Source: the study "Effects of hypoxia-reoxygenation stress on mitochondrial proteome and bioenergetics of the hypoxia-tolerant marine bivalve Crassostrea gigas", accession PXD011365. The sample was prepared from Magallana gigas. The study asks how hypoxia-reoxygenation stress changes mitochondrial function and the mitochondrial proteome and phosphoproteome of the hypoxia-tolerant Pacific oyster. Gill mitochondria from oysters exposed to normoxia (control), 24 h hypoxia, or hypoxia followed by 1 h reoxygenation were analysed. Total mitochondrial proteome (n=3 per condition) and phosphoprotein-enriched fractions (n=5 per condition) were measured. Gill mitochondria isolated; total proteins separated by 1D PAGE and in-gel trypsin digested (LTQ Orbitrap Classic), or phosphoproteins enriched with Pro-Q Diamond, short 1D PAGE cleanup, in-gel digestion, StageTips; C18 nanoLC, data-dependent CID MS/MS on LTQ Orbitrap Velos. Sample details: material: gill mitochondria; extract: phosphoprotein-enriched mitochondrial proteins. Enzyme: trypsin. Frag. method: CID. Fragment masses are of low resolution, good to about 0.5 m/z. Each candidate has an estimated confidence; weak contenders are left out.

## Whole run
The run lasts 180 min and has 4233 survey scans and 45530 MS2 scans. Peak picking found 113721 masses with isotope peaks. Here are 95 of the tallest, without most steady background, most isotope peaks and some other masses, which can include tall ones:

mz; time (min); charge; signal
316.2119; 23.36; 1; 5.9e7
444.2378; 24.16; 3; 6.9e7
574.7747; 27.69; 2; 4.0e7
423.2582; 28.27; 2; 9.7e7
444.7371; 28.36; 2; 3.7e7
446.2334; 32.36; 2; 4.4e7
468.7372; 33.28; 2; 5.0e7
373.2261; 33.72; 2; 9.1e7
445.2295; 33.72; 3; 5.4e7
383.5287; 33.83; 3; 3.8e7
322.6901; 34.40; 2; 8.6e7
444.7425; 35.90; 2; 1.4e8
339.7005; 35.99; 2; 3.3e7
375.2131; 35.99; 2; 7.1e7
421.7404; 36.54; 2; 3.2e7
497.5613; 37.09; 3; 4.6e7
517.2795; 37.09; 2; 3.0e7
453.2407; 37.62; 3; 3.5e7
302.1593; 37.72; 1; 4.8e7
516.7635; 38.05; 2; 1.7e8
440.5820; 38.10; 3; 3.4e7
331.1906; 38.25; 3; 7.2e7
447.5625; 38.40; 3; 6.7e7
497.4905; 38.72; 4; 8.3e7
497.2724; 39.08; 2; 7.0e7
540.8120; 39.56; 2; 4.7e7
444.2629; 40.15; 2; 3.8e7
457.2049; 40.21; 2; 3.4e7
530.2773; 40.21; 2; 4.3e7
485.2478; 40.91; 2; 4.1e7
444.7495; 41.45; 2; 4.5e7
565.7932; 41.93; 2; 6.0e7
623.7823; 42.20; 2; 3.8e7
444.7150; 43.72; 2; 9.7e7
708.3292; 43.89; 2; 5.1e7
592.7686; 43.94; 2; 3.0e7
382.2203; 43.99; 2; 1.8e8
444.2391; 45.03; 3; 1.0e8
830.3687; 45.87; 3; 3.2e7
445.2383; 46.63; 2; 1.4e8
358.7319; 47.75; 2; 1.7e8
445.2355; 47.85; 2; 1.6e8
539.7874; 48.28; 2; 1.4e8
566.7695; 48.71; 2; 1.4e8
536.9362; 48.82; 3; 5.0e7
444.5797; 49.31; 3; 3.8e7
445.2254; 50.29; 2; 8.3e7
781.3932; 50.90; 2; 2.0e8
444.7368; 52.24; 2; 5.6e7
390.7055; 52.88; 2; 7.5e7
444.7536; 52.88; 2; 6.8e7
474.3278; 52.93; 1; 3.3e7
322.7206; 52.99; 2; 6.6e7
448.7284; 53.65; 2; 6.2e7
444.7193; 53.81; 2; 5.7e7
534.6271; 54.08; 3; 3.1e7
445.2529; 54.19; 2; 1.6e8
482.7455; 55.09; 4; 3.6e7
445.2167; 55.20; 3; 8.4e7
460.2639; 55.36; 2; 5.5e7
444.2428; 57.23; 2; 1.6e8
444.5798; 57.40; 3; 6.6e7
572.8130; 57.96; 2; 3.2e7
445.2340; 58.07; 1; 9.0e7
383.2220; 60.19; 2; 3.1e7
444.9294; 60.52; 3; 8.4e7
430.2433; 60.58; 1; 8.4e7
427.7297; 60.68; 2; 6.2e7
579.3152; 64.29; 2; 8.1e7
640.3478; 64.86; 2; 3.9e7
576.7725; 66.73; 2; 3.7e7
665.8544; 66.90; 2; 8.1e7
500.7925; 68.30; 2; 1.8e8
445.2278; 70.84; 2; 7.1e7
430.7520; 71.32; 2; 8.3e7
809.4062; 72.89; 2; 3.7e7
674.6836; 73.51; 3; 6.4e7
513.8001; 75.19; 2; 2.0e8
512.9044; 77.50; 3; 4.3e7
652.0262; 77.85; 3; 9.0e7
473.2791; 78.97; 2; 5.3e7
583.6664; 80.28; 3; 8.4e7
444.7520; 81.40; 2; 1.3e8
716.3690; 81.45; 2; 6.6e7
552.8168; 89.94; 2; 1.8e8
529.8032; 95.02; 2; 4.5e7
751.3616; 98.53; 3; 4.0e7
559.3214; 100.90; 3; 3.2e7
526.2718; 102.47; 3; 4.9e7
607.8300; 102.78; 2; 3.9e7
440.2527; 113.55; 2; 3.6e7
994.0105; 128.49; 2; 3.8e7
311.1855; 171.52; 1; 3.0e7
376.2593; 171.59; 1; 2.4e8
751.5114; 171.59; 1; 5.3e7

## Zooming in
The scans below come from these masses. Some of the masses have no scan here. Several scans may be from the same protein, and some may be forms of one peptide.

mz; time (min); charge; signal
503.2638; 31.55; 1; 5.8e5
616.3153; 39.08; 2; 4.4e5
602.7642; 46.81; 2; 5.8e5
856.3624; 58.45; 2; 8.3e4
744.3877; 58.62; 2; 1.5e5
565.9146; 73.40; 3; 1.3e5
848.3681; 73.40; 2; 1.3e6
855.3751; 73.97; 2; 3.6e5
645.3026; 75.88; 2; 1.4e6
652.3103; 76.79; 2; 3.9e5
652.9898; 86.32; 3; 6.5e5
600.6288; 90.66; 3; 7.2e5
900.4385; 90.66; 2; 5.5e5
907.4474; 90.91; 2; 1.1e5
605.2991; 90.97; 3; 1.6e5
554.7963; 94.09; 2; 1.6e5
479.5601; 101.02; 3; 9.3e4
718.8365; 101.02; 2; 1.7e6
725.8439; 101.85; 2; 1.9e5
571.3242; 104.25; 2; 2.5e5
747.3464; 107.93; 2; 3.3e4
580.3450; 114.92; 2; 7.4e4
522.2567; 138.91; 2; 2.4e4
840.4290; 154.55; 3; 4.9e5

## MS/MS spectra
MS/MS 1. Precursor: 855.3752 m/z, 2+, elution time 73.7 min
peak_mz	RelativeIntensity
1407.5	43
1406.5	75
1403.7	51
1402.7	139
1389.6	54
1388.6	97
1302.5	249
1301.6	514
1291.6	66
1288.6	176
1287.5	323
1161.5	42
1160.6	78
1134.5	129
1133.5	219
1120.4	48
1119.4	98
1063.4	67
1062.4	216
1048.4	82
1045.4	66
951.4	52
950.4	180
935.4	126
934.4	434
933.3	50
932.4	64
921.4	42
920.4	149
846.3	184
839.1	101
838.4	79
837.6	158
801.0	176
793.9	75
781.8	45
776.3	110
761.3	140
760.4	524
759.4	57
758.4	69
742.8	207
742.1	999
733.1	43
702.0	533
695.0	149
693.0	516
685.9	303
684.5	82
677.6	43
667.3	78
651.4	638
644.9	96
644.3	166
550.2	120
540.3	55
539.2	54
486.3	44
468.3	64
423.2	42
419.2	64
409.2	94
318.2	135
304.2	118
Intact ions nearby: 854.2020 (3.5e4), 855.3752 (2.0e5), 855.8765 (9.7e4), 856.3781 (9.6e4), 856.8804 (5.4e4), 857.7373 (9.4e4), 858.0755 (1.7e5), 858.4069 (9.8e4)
Peak annotations: {"304.2": "y2+ +ER", "419.2": "y3+ +D", "550.2": "y4+ +M", "760.4": "y6+ +PI", "934.4": "y7+ +C(pam)", "1062.4": "y8+ +Q", "1133.5": "y9+ +A", "1301.6": "y11+ +PA", "651.4": "y11++", "1402.7": "y12+ +T", "702.0": "y12++", "781.8": "y13++ +C(cam)", "409.2": "b3+ +FC(cam)T", "776.3": "b7+", "950.4": "b8+ +C(pam)", "1160.6": "b10+ +PI", "1291.6": "b11+ +M", "1406.5": "b12+ +D", "1045.4": "y8-NH3+", "693.0": "y12-H2O++", "758.4": "b7-H2O+", "932.4": "b8-H2O+", "1388.6": "b12-H2O+", "846.3": "precursor-H2O++", "761.3": "y6+ isotope", "935.4": "y7+ isotope", "951.4": "b8+ isotope", "1063.4": "y8+ isotope", "1134.5": "y9+ isotope", "1161.5": "b10+ isotope", "1302.5": "y11+ isotope", "1403.7": "y12+ isotope", "1407.5": "b12+ isotope"}
Candidate sequences:
1. FC(cam)TPAAQC(pam)PIMDER (prob. 0.90)
Protein: phosphoenolpyruvate carboxykinase (GTP) (A0A8W8KGD5, Magallana gigas)

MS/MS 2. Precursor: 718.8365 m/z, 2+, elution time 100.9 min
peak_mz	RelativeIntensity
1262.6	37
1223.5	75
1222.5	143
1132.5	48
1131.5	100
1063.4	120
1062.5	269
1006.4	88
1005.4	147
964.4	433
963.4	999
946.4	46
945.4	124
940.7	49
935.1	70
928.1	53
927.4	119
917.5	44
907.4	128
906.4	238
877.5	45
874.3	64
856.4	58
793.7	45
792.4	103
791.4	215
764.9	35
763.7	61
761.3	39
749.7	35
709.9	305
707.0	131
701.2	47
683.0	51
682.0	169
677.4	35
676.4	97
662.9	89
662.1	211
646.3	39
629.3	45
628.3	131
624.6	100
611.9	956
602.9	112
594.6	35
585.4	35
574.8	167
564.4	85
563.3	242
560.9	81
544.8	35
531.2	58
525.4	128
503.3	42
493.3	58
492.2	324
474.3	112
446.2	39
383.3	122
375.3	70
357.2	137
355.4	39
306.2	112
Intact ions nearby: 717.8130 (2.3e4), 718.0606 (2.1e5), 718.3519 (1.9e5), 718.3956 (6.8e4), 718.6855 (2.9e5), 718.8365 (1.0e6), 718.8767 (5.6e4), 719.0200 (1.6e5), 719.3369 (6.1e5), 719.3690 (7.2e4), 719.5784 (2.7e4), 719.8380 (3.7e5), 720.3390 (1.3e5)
Peak annotations: {"306.2": "y2+ +MR", "492.2": "y3+ +W", "563.3": "y4+ +A", "676.4": "y5+ +I", "791.4": "y6+ +D", "906.4": "y7+ +D", "963.4": "y8+ +G", "1062.5": "y9+ +V", "1222.5": "y10+ +C(cam)", "611.9": "y10++", "474.3": "b4+", "531.2": "b5+ +G", "646.3": "b6+ +D", "761.3": "b7+ +D", "874.3": "b8+ +I", "945.4": "b9+ +A", "1131.5": "b10+ +W", "1262.6": "b11+ +M", "602.9": "y10-H2O++", "357.2": "b3-H2O+", "628.3": "b6-H2O+", "856.4": "b8-H2O+", "927.4": "b9-H2O+", "446.2": "a4+", "503.3": "a5+", "917.5": "a9+", "709.9": "precursor-H2O++", "493.3": "y3+ isotope", "564.4": "y4+ isotope", "677.4": "y5+ isotope", "792.4": "y6+ isotope", "907.4": "y7+ isotope", "964.4": "y8+ isotope", "1063.4": "y9+ isotope", "1132.5": "b10+ isotope", "1223.5": "y10+ isotope"}
Candidate sequences:
1. ITC(cam)VGDDIAWMR (prob. 0.99)
Protein: phosphoenolpyruvate carboxykinase (GTP) (A0A8W8KGD5, Magallana gigas)

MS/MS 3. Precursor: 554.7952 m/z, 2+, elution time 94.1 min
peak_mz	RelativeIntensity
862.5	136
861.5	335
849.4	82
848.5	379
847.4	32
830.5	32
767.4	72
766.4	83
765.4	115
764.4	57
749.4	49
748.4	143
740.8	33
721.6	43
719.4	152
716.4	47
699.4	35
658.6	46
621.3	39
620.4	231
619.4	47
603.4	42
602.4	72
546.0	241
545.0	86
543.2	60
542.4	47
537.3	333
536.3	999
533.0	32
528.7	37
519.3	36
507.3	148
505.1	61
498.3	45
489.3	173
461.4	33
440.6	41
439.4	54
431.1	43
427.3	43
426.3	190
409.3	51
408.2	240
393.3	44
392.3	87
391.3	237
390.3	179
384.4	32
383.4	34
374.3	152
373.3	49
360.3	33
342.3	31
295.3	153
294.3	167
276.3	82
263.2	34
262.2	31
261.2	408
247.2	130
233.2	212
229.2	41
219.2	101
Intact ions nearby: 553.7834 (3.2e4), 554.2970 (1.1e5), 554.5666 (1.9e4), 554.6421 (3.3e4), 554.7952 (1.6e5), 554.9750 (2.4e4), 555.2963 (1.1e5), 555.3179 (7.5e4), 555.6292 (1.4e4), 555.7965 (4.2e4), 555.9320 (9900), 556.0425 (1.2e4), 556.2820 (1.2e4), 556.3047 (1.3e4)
Peak annotations: {"507.3": "y4+", "620.4": "y5+ +I", "719.4": "y6+ +V", "360.3": "y6++", "848.5": "y7+ +E", "498.3": "y8++ +F", "261.2": "b2+ +IF", "390.3": "b3+ +E", "489.3": "b4+ +V", "716.4": "b6+ +IN", "830.5": "y7-H2O+", "699.4": "b6-NH3+", "233.2": "a2+", "546.0": "precursor-H2O++", "621.3": "y5+ isotope", "849.4": "y7+ isotope"}
Candidate sequences:
1. IFEVINSMR (prob. 0.99)
Protein: protein kinase C (A0A8W8KLA2, Magallana gigas)

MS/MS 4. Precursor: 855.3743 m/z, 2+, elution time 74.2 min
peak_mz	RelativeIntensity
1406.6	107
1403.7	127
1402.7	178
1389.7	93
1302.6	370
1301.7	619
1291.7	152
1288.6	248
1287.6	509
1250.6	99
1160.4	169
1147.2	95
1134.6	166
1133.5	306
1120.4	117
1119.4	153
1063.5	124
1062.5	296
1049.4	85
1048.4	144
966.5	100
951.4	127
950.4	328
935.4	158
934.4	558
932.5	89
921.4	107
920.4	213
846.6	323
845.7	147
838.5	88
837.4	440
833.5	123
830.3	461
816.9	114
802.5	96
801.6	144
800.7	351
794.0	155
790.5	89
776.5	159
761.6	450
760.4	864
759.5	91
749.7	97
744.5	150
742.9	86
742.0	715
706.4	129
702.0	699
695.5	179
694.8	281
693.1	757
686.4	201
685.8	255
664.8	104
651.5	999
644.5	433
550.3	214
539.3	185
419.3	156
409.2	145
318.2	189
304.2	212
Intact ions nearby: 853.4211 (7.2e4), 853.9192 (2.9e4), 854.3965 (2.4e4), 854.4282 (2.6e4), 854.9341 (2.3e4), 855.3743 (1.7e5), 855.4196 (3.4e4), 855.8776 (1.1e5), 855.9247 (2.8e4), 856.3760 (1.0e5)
The same precursor as scan 1. Recurring here: scan 1's y6+, y7+, y8+, y9+, y11+, y11++, y12+ and y12++.
Peak annotations: {"304.2": "y2+ +ER", "419.3": "y3+ +D", "550.3": "y4+ +M", "760.4": "y6+ +PI", "934.4": "y7+ +C(pam)", "1062.5": "y8+ +Q", "1133.5": "y9+ +A", "1301.7": "y11+ +PA", "651.5": "y11++", "1402.7": "y12+ +T", "702.0": "y12++", "409.2": "b3+ +FC(cam)T", "776.5": "b7+", "950.4": "b8+ +C(pam)", "1160.4": "b10+ +PI", "1291.7": "b11+ +M", "1406.6": "b12+ +D", "846.6": "precursor-H2O++", "761.6": "y6+ isotope", "935.4": "y7+ isotope", "951.4": "b8+ isotope", "1063.5": "y8+ isotope", "1134.6": "y9+ isotope", "1302.6": "y11+ isotope", "1403.7": "y12+ isotope"}
Candidate sequences:
1. FC(cam)TPAAQC(pam)PIMDER (prob. 0.90)
Protein: phosphoenolpyruvate carboxykinase (GTP) (A0A8W8KGD5, Magallana gigas)

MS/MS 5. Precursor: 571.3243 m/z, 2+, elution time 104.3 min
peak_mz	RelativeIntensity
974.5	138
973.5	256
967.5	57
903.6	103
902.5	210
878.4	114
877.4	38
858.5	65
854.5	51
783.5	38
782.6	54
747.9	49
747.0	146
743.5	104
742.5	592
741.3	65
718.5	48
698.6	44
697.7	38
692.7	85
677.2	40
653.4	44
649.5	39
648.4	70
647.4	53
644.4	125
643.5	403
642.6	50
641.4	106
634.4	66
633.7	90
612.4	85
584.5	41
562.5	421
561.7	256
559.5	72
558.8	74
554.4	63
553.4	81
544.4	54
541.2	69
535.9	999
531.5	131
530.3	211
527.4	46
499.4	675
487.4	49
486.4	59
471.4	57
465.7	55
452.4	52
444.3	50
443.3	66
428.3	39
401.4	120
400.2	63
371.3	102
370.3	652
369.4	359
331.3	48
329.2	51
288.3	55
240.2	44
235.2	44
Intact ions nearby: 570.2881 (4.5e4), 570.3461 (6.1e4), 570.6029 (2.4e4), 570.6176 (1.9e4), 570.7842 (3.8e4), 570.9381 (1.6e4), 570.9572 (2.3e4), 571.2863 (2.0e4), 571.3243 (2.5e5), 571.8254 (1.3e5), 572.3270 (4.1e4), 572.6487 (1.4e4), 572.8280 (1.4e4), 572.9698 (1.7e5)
Peak annotations: {"288.3": "y2+ +LR", "401.4": "y3+ +L", "530.3": "y4+ +E", "643.5": "y5+ +L", "742.5": "y6+ +V", "902.5": "y7+ +C(cam)", "973.5": "y8+ +A", "535.9": "y9++ +P", "240.2": "b3+ +APA", "400.2": "b4+ +C(cam)", "499.4": "b5+ +V", "612.4": "b6+ +L", "741.3": "b7+ +E", "854.5": "b8+ +L", "967.5": "b9+ +L", "562.5": "precursor-H2O++", "644.4": "y5+ isotope", "743.5": "y6+ isotope", "903.6": "y7+ isotope", "974.5": "y8+ isotope"}
Candidate sequences:
1. APAC(cam)VLELLR (prob. 0.99)
Protein: Armadillo repeat-containing domain-containing protein (A0A8W8LKC9, Magallana gigas)

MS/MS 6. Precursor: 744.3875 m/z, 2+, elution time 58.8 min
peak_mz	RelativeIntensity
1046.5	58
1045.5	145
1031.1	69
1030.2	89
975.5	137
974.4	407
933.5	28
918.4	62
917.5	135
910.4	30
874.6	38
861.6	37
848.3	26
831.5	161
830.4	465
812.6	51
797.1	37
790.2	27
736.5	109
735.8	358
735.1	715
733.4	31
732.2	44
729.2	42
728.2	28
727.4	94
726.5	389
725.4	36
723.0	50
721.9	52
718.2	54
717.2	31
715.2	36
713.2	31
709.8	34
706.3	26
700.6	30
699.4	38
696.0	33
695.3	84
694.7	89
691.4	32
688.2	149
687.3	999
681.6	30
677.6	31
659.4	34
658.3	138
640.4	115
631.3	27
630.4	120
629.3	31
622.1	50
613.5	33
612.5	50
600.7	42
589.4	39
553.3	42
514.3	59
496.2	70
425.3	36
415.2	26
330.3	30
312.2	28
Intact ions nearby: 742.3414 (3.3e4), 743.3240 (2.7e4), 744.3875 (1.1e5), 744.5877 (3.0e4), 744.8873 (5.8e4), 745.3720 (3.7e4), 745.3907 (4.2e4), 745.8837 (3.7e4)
Peak annotations: {"589.4": "y5+", "733.4": "y7+ +GS", "830.4": "y8+ +P", "917.5": "y9+ +S", "974.4": "y10+ +G", "1045.5": "y11+ +A", "630.4": "y13++ +TL", "330.3": "b3+ +EVT", "514.3": "b5+ +LA", "658.3": "b7+ +GS", "496.2": "b5-H2O+", "553.3": "b6-H2O+", "640.4": "b7-H2O+", "415.2": "a4+", "735.1": "precursor-H2O++", "831.5": "y8+ isotope", "918.4": "y9+ isotope", "975.5": "y10+ isotope", "1046.5": "y11+ isotope"}
Candidate sequences:
1. EVTLAGSPGSSEVVR (prob. 0.99)
Protein: Conserved oligomeric Golgi complex subunit 2 (CGI_10002909, K1PZP3, Magallana gigas)

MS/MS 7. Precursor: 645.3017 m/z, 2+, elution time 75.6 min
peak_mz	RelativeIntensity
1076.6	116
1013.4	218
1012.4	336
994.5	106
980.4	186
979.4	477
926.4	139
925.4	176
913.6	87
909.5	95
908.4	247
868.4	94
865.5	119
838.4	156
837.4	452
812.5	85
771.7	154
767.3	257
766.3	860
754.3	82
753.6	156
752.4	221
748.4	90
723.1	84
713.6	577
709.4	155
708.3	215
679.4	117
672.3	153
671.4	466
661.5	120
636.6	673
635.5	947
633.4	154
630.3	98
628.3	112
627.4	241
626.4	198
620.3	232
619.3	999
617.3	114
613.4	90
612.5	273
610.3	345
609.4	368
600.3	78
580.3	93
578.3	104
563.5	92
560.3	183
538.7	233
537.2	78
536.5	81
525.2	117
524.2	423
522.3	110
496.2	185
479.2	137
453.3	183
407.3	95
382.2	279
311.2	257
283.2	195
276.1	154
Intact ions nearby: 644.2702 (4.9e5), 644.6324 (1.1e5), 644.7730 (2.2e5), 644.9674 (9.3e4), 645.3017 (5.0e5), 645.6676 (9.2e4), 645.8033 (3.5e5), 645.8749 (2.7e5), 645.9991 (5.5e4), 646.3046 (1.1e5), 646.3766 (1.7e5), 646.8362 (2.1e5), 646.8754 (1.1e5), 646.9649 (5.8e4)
Peak annotations: {"522.3": "y5+", "619.3": "y6+ +P", "766.3": "y7+ +F", "837.4": "y8+ +A", "908.4": "y9+ +A", "979.4": "y10+ +A", "311.2": "b2+ +YF", "382.2": "b3+ +A", "453.3": "b4+ +A", "524.2": "b5+ +A", "671.4": "b6+ +F", "748.4": "y7-H2O+", "283.2": "a2+", "496.2": "a5+", "525.2": "b5+ isotope", "620.3": "y6+ isotope", "672.3": "b6+ isotope", "767.3": "y7+ isotope", "838.4": "y8+ isotope", "909.5": "y9+ isotope", "980.4": "y10+ isotope"}
Candidate sequences:
1. YFAAAFPSAC(cam)GK (prob. 0.99)
Protein: phosphoenolpyruvate carboxykinase (GTP) (A0A8W8KGD5, Magallana gigas)

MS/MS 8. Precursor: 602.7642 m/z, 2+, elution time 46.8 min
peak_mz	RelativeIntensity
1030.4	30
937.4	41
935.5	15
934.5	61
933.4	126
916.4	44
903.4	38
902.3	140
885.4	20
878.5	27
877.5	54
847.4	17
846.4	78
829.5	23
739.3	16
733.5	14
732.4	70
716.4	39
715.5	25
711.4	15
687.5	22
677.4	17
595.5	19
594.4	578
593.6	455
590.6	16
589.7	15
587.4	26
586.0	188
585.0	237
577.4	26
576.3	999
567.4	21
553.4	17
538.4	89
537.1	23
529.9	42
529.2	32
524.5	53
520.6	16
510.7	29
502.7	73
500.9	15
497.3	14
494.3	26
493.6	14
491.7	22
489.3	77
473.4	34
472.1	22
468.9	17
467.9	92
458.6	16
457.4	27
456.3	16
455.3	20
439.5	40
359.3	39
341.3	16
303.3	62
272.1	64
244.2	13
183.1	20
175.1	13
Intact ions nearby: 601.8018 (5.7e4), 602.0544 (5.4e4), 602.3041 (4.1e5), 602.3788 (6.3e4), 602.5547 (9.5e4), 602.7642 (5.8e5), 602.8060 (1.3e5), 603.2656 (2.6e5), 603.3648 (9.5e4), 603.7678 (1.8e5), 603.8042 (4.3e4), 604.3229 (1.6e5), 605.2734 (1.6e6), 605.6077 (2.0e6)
Peak annotations: -
Candidate sequences: unidentified

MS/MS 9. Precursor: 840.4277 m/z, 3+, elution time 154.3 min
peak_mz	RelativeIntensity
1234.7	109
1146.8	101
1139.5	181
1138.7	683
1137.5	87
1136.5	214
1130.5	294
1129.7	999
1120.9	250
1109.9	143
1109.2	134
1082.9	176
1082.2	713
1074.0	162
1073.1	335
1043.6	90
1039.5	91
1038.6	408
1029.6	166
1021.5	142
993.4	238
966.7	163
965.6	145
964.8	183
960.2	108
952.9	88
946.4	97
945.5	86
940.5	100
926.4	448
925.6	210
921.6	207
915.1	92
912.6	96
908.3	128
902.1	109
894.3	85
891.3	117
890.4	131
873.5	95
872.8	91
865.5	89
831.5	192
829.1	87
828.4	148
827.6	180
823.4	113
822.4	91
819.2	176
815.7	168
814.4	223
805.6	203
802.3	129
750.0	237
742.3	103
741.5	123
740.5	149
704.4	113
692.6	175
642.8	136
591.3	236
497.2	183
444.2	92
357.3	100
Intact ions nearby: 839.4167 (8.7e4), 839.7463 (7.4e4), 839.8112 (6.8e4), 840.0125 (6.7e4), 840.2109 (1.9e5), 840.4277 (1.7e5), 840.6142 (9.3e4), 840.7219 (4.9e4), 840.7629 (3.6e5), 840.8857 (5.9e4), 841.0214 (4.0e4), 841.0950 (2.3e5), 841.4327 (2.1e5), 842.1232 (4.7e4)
Peak annotations: {"357.3": "y3+ +IPK", "444.2": "y4+ +S", "591.3": "y5+ +F", "704.4": "y6+ +L", "890.4": "y8+ +DA", "1021.5": "y9+ +M", "1136.5": "y10+ +D", "740.5": "y13++ +EDV", "912.6": "b9+", "642.8": "b12++ +QED", "692.6": "b13++ +V", "750.0": "b14++ +D", "815.7": "b15++ +M", "1038.6": "b19++", "1082.2": "b20++ +S", "1138.7": "b21++ +I", "1073.1": "b20-H2O++", "1129.7": "b21-H2O++", "1137.5": "y10+ isotope"}
Candidate sequences:
1. KGSLNLEGLQEDVDMDALFSIPK (prob. 0.99)
Protein: phosphoenolpyruvate carboxykinase (GTP) (A0A8W8KGD5, Magallana gigas)

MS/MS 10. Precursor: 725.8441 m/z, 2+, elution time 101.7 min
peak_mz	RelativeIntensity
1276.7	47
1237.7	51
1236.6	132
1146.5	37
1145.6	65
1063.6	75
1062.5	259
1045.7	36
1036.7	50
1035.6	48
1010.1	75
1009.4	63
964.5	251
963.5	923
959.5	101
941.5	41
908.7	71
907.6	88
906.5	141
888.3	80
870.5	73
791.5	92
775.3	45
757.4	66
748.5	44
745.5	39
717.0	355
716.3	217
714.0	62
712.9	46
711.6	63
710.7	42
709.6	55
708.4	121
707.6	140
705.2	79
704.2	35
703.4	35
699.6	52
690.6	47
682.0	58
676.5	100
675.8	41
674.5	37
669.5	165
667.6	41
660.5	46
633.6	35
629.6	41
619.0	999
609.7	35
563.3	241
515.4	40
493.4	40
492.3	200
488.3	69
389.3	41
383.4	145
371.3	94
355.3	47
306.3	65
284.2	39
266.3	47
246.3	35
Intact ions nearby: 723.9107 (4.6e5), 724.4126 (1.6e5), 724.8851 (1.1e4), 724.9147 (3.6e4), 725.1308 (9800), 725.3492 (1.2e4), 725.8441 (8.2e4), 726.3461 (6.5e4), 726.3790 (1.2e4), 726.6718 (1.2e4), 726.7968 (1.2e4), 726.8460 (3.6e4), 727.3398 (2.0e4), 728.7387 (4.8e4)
Compared with scan 2, the neutral mass is about 14.02 Da heavier. Recurring here: scan 2's y2+, y3+, y4+, y5+, y6+, y7+, y8+ and y9+. Moved by the same mass: that scan's b4+ to 488.3, b6+ to 660.5, b7+ to 775.3, b9+ to 959.5, b10+ to 1145.6.
Peak annotations: {"306.3": "y2+ +MR", "492.3": "y3+ +W", "563.3": "y4+ +A", "676.5": "y5+ +I", "791.5": "y6+ +D", "906.5": "y7+ +D", "963.5": "y8+ +G", "1062.5": "y9+ +V", "1236.6": "y10+ +C(pam)", "619.0": "y10++", "669.5": "y11++ +T", "389.3": "b3+ +ITC(pam)", "488.3": "b4+ +V", "660.5": "b6+ +GD", "775.3": "b7+ +D", "959.5": "b9+ +IA", "1145.6": "b10+ +W", "1276.7": "b11+ +M", "371.3": "b3-H2O+", "757.4": "b7-H2O+", "870.5": "b8-H2O+", "941.5": "b9-H2O+", "717.0": "precursor-H2O++", "493.4": "y3+ isotope", "907.6": "y7+ isotope", "964.5": "y8+ isotope", "1063.6": "y9+ isotope", "1146.5": "b10+ isotope", "1237.7": "y10+ isotope"}
Candidate sequences:
1. ITC(pam)VGDDIAWMR (prob. 0.90)
Protein: phosphoenolpyruvate carboxykinase (GTP) (A0A8W8KGD5, Magallana gigas)

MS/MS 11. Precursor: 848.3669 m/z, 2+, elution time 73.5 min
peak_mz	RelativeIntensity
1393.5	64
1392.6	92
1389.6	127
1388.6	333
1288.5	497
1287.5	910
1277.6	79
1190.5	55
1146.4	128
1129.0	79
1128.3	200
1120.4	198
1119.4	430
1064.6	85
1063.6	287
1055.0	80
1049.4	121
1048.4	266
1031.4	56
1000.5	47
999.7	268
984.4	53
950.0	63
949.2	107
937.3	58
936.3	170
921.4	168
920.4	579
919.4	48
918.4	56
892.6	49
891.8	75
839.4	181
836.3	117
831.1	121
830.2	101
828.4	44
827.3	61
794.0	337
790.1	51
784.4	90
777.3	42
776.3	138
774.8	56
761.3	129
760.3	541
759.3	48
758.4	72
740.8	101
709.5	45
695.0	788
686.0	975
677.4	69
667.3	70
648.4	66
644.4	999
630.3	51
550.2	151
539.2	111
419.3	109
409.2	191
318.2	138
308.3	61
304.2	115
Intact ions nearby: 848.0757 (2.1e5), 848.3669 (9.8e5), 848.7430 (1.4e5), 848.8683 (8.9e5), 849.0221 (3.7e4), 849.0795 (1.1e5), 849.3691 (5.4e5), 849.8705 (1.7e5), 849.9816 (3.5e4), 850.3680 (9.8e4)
Compared with scan 4, the neutral mass is about 14.01 Da lighter. Recurring here: scan 4's b3+, b7+, y2+, y3+, y4+ and y6+. Moved by the same mass: that scan's b8+ to 936.3, b10+ to 1146.4, b11+ to 1277.6, b12+ to 1392.6, y7+ to 920.4.
Peak annotations: {"304.2": "y2+ +ER", "419.3": "y3+ +D", "550.2": "y4+ +M", "760.3": "y6+ +PI", "920.4": "y7+ +C(cam)", "1048.4": "y8+ +Q", "1119.4": "y9+ +A", "1190.5": "y10+ +A", "1287.5": "y11+ +P", "644.4": "y11++", "1388.6": "y12+ +T", "695.0": "y12++", "774.8": "y13++ +C(cam)", "308.3": "b2+ +FC(cam)", "409.2": "b3+ +T", "648.4": "b6+ +PAA", "776.3": "b7+ +Q", "936.3": "b8+ +C(cam)", "1146.4": "b10+ +PI", "1277.6": "b11+ +M", "1392.6": "b12+ +D", "1031.4": "y8-NH3+", "686.0": "y12-H2O++", "630.3": "b6-H2O+", "758.4": "b7-H2O+", "918.4": "b8-H2O+", "839.4": "precursor-H2O++", "761.3": "y6+ isotope", "777.3": "b7+ isotope", "921.4": "y7+ isotope", "937.3": "b8+ isotope", "1049.4": "y8+ isotope", "1120.4": "y9+ isotope", "1288.5": "y11+ isotope", "1389.6": "y12+ isotope", "1393.5": "b12+ isotope"}
Candidate sequences:
1. FC(cam)TPAAQC(cam)PIMDER (prob. 0.99)
Protein: phosphoenolpyruvate carboxykinase (GTP) (A0A8W8KGD5, Magallana gigas)

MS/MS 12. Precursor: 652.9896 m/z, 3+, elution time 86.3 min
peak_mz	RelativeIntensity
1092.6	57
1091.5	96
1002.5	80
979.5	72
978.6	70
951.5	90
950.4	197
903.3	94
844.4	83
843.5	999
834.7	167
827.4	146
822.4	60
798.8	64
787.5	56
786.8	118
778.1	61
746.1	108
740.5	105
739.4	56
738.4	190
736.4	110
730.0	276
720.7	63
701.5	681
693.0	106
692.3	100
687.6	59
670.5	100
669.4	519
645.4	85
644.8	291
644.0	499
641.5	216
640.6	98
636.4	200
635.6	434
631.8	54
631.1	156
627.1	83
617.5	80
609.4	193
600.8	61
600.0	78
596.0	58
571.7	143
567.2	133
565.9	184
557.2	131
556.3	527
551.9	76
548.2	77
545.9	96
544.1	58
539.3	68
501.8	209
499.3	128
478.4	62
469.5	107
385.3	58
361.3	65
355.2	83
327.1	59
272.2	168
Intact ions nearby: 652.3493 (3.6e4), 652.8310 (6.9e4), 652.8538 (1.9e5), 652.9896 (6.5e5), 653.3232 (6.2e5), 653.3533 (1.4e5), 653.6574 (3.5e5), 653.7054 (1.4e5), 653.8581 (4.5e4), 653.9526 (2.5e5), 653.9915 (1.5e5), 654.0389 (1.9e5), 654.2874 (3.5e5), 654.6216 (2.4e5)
Peak annotations: {"272.2": "y2+ +PR", "385.3": "y3+ +L", "499.3": "y4+ +N", "556.3": "y5+ +G", "669.4": "y6+ +I", "740.5": "y7+ +A", "827.4": "y8+ +S", "478.4": "y9++ +Q", "903.3": "b8+", "1002.5": "b9+ +V", "501.8": "b9++", "565.9": "b10++ +Q", "609.4": "b11++ +S", "701.5": "b13++ +AI", "730.0": "b14++ +G", "786.8": "b15++ +N", "843.5": "b16++ +L", "670.5": "y6+ isotope"}
Candidate sequences:
1. RVN(deam)GEDC(cam)AVQSAIGNLPR (prob. 0.90)
Protein: phosphoenolpyruvate carboxykinase (GTP) (A0A8W8KGD5, Magallana gigas)

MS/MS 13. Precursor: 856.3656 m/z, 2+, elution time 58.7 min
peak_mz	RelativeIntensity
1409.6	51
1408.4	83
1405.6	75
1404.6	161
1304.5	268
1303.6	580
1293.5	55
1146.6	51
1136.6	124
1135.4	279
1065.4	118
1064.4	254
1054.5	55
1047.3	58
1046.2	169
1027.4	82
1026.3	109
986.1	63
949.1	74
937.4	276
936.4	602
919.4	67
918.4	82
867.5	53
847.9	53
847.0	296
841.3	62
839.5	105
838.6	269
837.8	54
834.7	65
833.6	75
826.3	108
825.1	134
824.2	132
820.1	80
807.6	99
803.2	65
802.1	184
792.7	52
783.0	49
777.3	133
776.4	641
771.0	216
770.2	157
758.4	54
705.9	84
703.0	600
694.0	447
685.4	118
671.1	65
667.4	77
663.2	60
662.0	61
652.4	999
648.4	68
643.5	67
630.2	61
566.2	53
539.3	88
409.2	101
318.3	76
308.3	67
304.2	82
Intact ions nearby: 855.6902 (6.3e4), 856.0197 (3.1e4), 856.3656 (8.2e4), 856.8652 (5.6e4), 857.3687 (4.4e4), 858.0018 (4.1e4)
Compared with scan 11, the neutral mass is about 16.00 Da heavier. Shared peaks include that scan's b3+, b6+, b10+ and y2+. Moved by the same mass: that scan's b11+ to 1293.5, y4+ to 566.2, y7+ to 936.4, y8+ to 1064.4, y9+ to 1135.4.
Peak annotations: {"304.2": "y2+ +ER", "566.2": "y4+ +M(ox)D", "936.4": "y7+ +C(cam)PI", "1064.4": "y8+ +Q", "1135.4": "y9+ +A", "1303.6": "y11+ +PA", "652.4": "y11++", "1404.6": "y12+ +T", "703.0": "y12++", "783.0": "y13++ +C(cam)", "409.2": "b3+ +FC(cam)T", "648.4": "b6+ +PAA", "1146.6": "b10+", "1293.5": "b11+ +M(ox)", "694.0": "y12-H2O++", "630.2": "b6-H2O+", "776.4": "y6+ or b7+", "918.4": "y7-H2O+ or b8-H2O+", "937.4": "y7+ isotope", "1065.4": "y8+ isotope", "1136.6": "y9+ isotope", "1304.5": "y11+ isotope", "1405.6": "y12+ isotope"}
Candidate sequences:
1. FC(cam)TPAAQC(cam)PIM(ox)DER (prob. 0.99)
Protein: phosphoenolpyruvate carboxykinase (GTP) (A0A8W8KGD5, Magallana gigas)

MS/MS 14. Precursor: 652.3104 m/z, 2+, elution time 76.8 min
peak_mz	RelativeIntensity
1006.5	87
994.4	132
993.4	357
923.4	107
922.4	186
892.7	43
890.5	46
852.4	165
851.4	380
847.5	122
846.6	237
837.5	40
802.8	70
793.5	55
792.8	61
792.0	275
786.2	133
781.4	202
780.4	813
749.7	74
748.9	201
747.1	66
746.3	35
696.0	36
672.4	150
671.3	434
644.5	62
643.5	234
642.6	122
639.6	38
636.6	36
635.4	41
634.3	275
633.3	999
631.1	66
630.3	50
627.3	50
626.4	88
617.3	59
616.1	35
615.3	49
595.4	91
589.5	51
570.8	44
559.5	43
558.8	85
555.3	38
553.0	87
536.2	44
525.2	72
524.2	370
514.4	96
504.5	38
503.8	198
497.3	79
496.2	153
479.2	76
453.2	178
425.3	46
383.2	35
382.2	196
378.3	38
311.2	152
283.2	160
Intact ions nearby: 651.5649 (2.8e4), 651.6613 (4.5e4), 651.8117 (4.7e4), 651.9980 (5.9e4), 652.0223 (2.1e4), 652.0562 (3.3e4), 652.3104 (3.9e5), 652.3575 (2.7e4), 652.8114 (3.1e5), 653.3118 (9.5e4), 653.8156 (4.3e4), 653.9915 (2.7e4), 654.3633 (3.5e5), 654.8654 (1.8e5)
Against scan 7, the neutral mass is about 14.02 Da heavier. The peaks in common include that scan's b2+, b3+, b4+, b5+ and b6+. Moved by the same mass: scan 7's y5+ to 536.2, y6+ to 633.3, y7+ to 780.4, y8+ to 851.4, y9+ to 922.4.
Peak annotations: {"378.3": "y3+ +C(pam)GK", "536.2": "y5+ +SA", "633.3": "y6+ +P", "780.4": "y7+ +F", "851.4": "y8+ +A", "922.4": "y9+ +A", "993.4": "y10+ +A", "570.8": "y11++ +F", "311.2": "b2+ +YF", "382.2": "b3+ +A", "453.2": "b4+ +A", "524.2": "b5+ +A", "671.3": "b6+ +F", "615.3": "y6-H2O+", "837.5": "b8-H2O+", "283.2": "a2+", "496.2": "a5+", "643.5": "precursor-H2O++", "383.2": "b3+ isotope", "525.2": "b5+ isotope", "634.3": "y6+ isotope", "672.4": "b6+ isotope", "781.4": "y7+ isotope", "852.4": "y8+ isotope", "923.4": "y9+ isotope", "994.4": "y10+ isotope"}
Candidate sequences:
1. YFAAAFPSAC(pam)GK (prob. 0.70)
Protein: phosphoenolpyruvate carboxykinase (GTP) (A0A8W8KGD5, Magallana gigas), if the peptide is right

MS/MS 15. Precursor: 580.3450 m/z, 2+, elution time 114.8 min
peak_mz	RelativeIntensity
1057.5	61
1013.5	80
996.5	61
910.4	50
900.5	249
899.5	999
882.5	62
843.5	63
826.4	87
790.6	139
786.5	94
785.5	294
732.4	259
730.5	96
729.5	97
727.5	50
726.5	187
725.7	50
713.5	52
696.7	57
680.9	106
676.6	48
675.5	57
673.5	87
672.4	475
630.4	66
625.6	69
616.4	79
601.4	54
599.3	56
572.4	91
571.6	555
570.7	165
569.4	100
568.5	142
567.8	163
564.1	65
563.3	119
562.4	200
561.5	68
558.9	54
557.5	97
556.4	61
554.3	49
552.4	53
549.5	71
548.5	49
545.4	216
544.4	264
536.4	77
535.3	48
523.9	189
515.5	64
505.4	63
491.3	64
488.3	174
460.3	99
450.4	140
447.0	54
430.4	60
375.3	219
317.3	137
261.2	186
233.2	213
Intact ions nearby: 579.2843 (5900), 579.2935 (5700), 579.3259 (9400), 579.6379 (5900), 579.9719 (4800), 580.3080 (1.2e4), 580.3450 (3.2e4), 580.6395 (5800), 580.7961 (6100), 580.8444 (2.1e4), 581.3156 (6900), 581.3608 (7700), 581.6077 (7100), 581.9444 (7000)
Peak annotations: {"317.3": "y3+ +GLK", "430.4": "y4+ +L", "544.4": "y5+ +N", "672.4": "y6+ +Q", "785.5": "y7+ +L", "899.5": "y8+ +N", "450.4": "y8++", "523.9": "y9++ +F", "261.2": "b2+ +LF", "375.3": "b3+ +N", "488.3": "b4+ +L", "616.4": "b5+ +Q", "843.5": "b7+ +NL", "900.5": "b8+ +G", "1013.5": "b9+ +L", "599.3": "b5-NH3+", "713.5": "b6-NH3+", "826.4": "b7-NH3+", "233.2": "a2+", "460.3": "a4+", "571.6": "precursor-H2O++", "673.5": "y6+ isotope", "786.5": "y7+ isotope"}
Candidate sequences:
1. LFNLQNLGLK (prob. 0.99)
Protein: CCR4-NOT transcription complex subunit 6-like protein (CGI_10017225, K1RXC0, Magallana gigas)

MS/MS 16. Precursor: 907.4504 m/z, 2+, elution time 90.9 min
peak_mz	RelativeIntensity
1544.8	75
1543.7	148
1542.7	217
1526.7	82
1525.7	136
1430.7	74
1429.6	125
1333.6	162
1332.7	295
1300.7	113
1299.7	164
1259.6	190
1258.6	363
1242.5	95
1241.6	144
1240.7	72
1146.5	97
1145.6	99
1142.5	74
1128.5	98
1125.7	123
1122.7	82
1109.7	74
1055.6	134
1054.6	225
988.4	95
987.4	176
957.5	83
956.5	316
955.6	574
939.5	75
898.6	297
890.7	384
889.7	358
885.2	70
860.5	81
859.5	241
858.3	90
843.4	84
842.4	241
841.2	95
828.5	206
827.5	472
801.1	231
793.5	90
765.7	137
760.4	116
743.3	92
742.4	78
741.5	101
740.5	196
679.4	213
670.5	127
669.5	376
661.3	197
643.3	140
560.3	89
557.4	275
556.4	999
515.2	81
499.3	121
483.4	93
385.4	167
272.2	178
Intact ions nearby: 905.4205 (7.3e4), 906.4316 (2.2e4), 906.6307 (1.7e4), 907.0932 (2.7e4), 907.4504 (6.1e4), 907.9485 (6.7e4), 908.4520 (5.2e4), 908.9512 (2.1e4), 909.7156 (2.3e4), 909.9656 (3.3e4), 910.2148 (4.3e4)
Compared with scan 12, this peptide measures about 143.06 Da lighter. The peaks in common include scan 12's y2+, y3+, y4+, y5+, y6+, y7+ and y8+. Shifted by that mass: that scan's b8+ to 760.4 (b7+ here), b9+ to 859.5 (b8+ here).
Peak annotations: {"272.2": "y2+ +PR", "385.4": "y3+ +L", "499.3": "y4+ +N", "556.4": "y5+ +G", "669.5": "y6+ +I", "740.5": "y7+ +A", "827.5": "y8+ +S", "955.6": "y9+ +Q", "1054.6": "y10+ +V", "1125.7": "y11+ +A", "1299.7": "y12+ +C(pam)", "1543.7": "y14+ +ED", "801.1": "y15++ +G", "515.2": "b5+", "760.4": "b7+ +C(pam)A", "859.5": "b8+ +V", "987.4": "b9+ +Q", "1145.6": "b11+ +SA", "1258.6": "b12+ +I", "1429.6": "b14+ +GN", "1542.7": "b15+ +L", "743.3": "b7-NH3+", "842.4": "b8-NH3+", "1128.5": "b11-NH3+", "1240.7": "b12-H2O+", "1241.6": "b12-NH3+", "1525.7": "b15-NH3+", "661.3": "a6+", "898.6": "precursor-H2O++", "557.4": "y5+ isotope", "670.5": "y6+ isotope", "741.5": "y7+ isotope", "828.5": "y8+ isotope", "843.4": "b8-NH3+ isotope", "860.5": "b8+ isotope", "956.5": "y9+ isotope", "988.4": "b9+ isotope", "1055.6": "y10+ isotope", "1242.5": "b12-NH3+ isotope", "1259.6": "b12+ isotope", "1300.7": "y12+ isotope", "1430.7": "b14+ isotope", "1544.8": "y14+ isotope"}
Candidate sequences:
1. VNGEDC(pam)AVQSAIGNLPR (prob. 0.90)
Protein: phosphoenolpyruvate carboxykinase (GTP) (A0A8W8KGD5, Magallana gigas)

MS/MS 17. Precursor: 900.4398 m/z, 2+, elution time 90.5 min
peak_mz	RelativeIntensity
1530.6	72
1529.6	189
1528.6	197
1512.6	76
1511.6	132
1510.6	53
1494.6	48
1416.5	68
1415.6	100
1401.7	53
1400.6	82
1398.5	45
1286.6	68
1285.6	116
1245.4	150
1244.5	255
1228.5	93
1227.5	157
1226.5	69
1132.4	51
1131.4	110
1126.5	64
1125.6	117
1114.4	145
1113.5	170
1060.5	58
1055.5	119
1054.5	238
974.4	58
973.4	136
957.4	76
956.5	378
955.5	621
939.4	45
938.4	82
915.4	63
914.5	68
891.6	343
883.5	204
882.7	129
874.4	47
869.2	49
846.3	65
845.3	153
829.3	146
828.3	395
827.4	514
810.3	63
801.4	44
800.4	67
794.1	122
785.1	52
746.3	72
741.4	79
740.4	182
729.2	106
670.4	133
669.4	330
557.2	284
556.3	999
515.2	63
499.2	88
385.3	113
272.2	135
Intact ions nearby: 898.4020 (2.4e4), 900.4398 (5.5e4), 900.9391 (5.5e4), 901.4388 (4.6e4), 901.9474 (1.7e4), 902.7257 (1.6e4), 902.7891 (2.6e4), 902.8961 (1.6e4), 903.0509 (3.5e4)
Against scan 16, the neutral mass is about 14.02 Da lighter. Recurring here: that scan's y4+, y5+, y6+, y7+, y8+, y9+, y10+ and y11+. Shifted by that mass: that scan's b7+ to 746.3, b8+ to 845.3, b9+ to 973.4, b11+ to 1131.4, b12+ to 1244.5.
Peak annotations: {"272.2": "y2+ +PR", "385.3": "y3+ +L", "499.2": "y4+ +N", "556.3": "y5+ +G", "669.4": "y6+ +I", "740.4": "y7+ +A", "827.4": "y8+ +S", "955.5": "y9+ +Q", "1054.5": "y10+ +V", "1125.6": "y11+ +A", "1285.6": "y12+ +C(cam)", "1400.6": "y13+ +D", "794.1": "y15++ +GE", "515.2": "b5+", "746.3": "b7+ +C(cam)A", "845.3": "b8+ +V", "973.4": "b9+ +Q", "1060.5": "b10+ +S", "1131.4": "b11+ +A", "1244.5": "b12+ +I", "1415.6": "b14+ +GN", "1528.6": "b15+ +L", "810.3": "y8-NH3+", "938.4": "y9-NH3+", "729.2": "b7-NH3+", "1113.5": "b11-H2O+", "1226.5": "b12-H2O+", "1227.5": "b12-NH3+", "1398.5": "b14-NH3+", "1510.6": "b15-H2O+", "1511.6": "b15-NH3+", "891.6": "precursor-H2O++", "557.2": "y5+ isotope", "670.4": "y6+ isotope", "741.4": "y7+ isotope", "846.3": "b8+ isotope", "939.4": "y9-NH3+ isotope", "956.5": "y9+ isotope", "974.4": "b9+ isotope", "1055.5": "y10+ isotope", "1126.5": "y11+ isotope", "1132.4": "b11+ isotope", "1228.5": "b12-NH3+ isotope", "1245.4": "b12+ isotope", "1286.6": "y12+ isotope", "1401.7": "y13+ isotope", "1416.5": "b14+ isotope"}
Candidate sequences:
1. VNGEDC(cam)AVQSAIGNLPR (prob. 0.99)
Protein: phosphoenolpyruvate carboxykinase (GTP) (A0A8W8KGD5, Magallana gigas)

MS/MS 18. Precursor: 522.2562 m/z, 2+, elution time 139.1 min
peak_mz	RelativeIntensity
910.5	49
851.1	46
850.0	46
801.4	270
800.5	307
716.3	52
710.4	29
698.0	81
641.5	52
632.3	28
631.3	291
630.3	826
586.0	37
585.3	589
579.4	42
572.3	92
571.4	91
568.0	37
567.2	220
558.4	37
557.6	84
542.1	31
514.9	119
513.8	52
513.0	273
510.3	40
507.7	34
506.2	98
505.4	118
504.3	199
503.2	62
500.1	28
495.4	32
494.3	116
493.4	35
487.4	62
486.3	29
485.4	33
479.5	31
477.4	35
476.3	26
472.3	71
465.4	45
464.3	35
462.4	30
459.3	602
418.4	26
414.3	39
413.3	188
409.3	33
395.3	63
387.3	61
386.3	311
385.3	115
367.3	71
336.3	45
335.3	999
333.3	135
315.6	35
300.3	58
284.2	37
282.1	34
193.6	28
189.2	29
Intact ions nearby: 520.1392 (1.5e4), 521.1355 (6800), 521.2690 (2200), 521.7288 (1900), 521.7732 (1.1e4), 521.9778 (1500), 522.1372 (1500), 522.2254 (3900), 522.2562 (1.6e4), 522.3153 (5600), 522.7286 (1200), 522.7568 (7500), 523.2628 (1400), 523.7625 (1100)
Peak annotations: -
Candidate sequences: unassigned

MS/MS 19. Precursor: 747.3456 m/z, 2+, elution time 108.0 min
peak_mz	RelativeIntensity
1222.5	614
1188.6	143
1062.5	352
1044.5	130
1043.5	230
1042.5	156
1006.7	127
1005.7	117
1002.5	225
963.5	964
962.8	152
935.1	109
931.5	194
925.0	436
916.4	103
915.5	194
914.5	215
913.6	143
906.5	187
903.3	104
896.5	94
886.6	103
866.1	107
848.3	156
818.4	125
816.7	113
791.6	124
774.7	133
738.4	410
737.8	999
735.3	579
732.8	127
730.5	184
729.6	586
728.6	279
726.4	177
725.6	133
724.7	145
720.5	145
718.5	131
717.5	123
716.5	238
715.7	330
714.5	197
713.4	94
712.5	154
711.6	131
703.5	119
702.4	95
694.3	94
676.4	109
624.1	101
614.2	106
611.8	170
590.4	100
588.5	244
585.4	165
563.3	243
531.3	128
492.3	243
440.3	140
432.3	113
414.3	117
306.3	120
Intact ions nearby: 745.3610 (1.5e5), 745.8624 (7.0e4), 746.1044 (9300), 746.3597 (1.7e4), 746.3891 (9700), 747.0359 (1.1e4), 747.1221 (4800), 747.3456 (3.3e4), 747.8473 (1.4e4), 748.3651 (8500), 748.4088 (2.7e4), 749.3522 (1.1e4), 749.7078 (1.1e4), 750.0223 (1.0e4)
Relative to scan 2, this peptide measures about 57.02 Da heavier. The peaks in common include that scan's y4+, y5+, y6+, y7+, y8+, y9+, y10+ and y10++. Shifted by that mass: that scan's b4+ to 531.3, b5+ to 588.5, b6+ to 703.5, b7+ to 818.4, b8+ to 931.5.
Peak annotations: {"306.3": "y2+ +MR", "492.3": "y3+ +W", "563.3": "y4+ +A", "676.4": "y5+ +I", "791.6": "y6+ +D", "906.5": "y7+ +D", "963.5": "y8+ +G", "1062.5": "y9+ +V", "1222.5": "y10+ +C(cam)", "611.8": "y10++", "432.3": "b3+ +(cam)-ITC(cam)", "531.3": "b4+ +V", "588.5": "b5+ +G", "703.5": "b6+ +D", "818.4": "b7+ +D", "931.5": "b8+ +I", "1002.5": "b9+ +A", "1188.6": "b10+ +W", "414.3": "b3-H2O+", "738.4": "precursor-H2O++"}
Candidate sequences:
1. (cam)-ITC(cam)VGDDIAWMR (prob. 0.70)
Protein: phosphoenolpyruvate carboxykinase (GTP) (A0A8W8KGD5, Magallana gigas), if the peptide is right

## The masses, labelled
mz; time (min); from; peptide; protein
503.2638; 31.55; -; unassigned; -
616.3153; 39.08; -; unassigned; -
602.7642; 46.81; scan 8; unassigned; -
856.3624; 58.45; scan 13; FC(cam)TPAAQC(cam)PIM(ox)DER; phosphoenolpyruvate carboxykinase (GTP) (A0A8W8KGD5)
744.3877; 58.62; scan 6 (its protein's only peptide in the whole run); EVTLAGSPGSSEVVR; Conserved oligomeric Golgi complex subunit 2 (K1PZP3) (rests on one peptide)
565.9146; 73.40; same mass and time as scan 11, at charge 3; FC(cam)TPAAQC(cam)PIMDER; phosphoenolpyruvate carboxykinase (GTP) (A0A8W8KGD5)
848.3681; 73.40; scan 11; FC(cam)TPAAQC(cam)PIMDER; phosphoenolpyruvate carboxykinase (GTP) (A0A8W8KGD5)
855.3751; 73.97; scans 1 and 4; FC(cam)TPAAQC(pam)PIMDER; phosphoenolpyruvate carboxykinase (GTP) (A0A8W8KGD5)
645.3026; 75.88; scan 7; YFAAAFPSAC(cam)GK; phosphoenolpyruvate carboxykinase (GTP) (A0A8W8KGD5)
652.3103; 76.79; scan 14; YFAAAFPSAC(pam)GK (uncertain); phosphoenolpyruvate carboxykinase (GTP) (A0A8W8KGD5), if the peptide is right
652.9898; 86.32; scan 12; RVN(deam)GEDC(cam)AVQSAIGNLPR; phosphoenolpyruvate carboxykinase (GTP) (A0A8W8KGD5)
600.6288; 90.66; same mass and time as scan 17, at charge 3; VNGEDC(cam)AVQSAIGNLPR; phosphoenolpyruvate carboxykinase (GTP) (A0A8W8KGD5)
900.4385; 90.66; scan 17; VNGEDC(cam)AVQSAIGNLPR; phosphoenolpyruvate carboxykinase (GTP) (A0A8W8KGD5)
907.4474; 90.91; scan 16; VNGEDC(pam)AVQSAIGNLPR; phosphoenolpyruvate carboxykinase (GTP) (A0A8W8KGD5)
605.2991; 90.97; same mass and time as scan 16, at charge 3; VNGEDC(pam)AVQSAIGNLPR; phosphoenolpyruvate carboxykinase (GTP) (A0A8W8KGD5)
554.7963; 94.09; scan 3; IFEVINSMR; protein kinase C (A0A8W8KLA2)
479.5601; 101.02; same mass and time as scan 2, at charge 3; ITC(cam)VGDDIAWMR; phosphoenolpyruvate carboxykinase (GTP) (A0A8W8KGD5)
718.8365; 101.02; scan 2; ITC(cam)VGDDIAWMR; phosphoenolpyruvate carboxykinase (GTP) (A0A8W8KGD5)
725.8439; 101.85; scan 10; ITC(pam)VGDDIAWMR; phosphoenolpyruvate carboxykinase (GTP) (A0A8W8KGD5)
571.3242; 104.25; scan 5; APAC(cam)VLELLR; Armadillo repeat-containing domain-containing protein (A0A8W8LKC9)
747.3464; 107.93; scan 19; (cam)-ITC(cam)VGDDIAWMR (uncertain); phosphoenolpyruvate carboxykinase (GTP) (A0A8W8KGD5), if the peptide is right
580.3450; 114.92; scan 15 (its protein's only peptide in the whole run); LFNLQNLGLK; CCR4-NOT transcription complex subunit 6-like protein (K1RXC0) (rests on one peptide)
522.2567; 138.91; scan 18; unassigned; -
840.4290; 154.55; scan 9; KGSLNLEGLQEDVDMDALFSIPK; phosphoenolpyruvate carboxykinase (GTP) (A0A8W8KGD5)

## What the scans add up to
- Scans 1, 2, 4, 7, 9, 10, 11, 12, 13, 16 and 17: 6 peptides of phosphoenolpyruvate carboxykinase (GTP) (A0A8W8KGD5, Magallana gigas). These scans cover residues 315-326, 341-352, 443-456 and 580-620 of its 660 residues. Scans 14 and 19 may belong here too.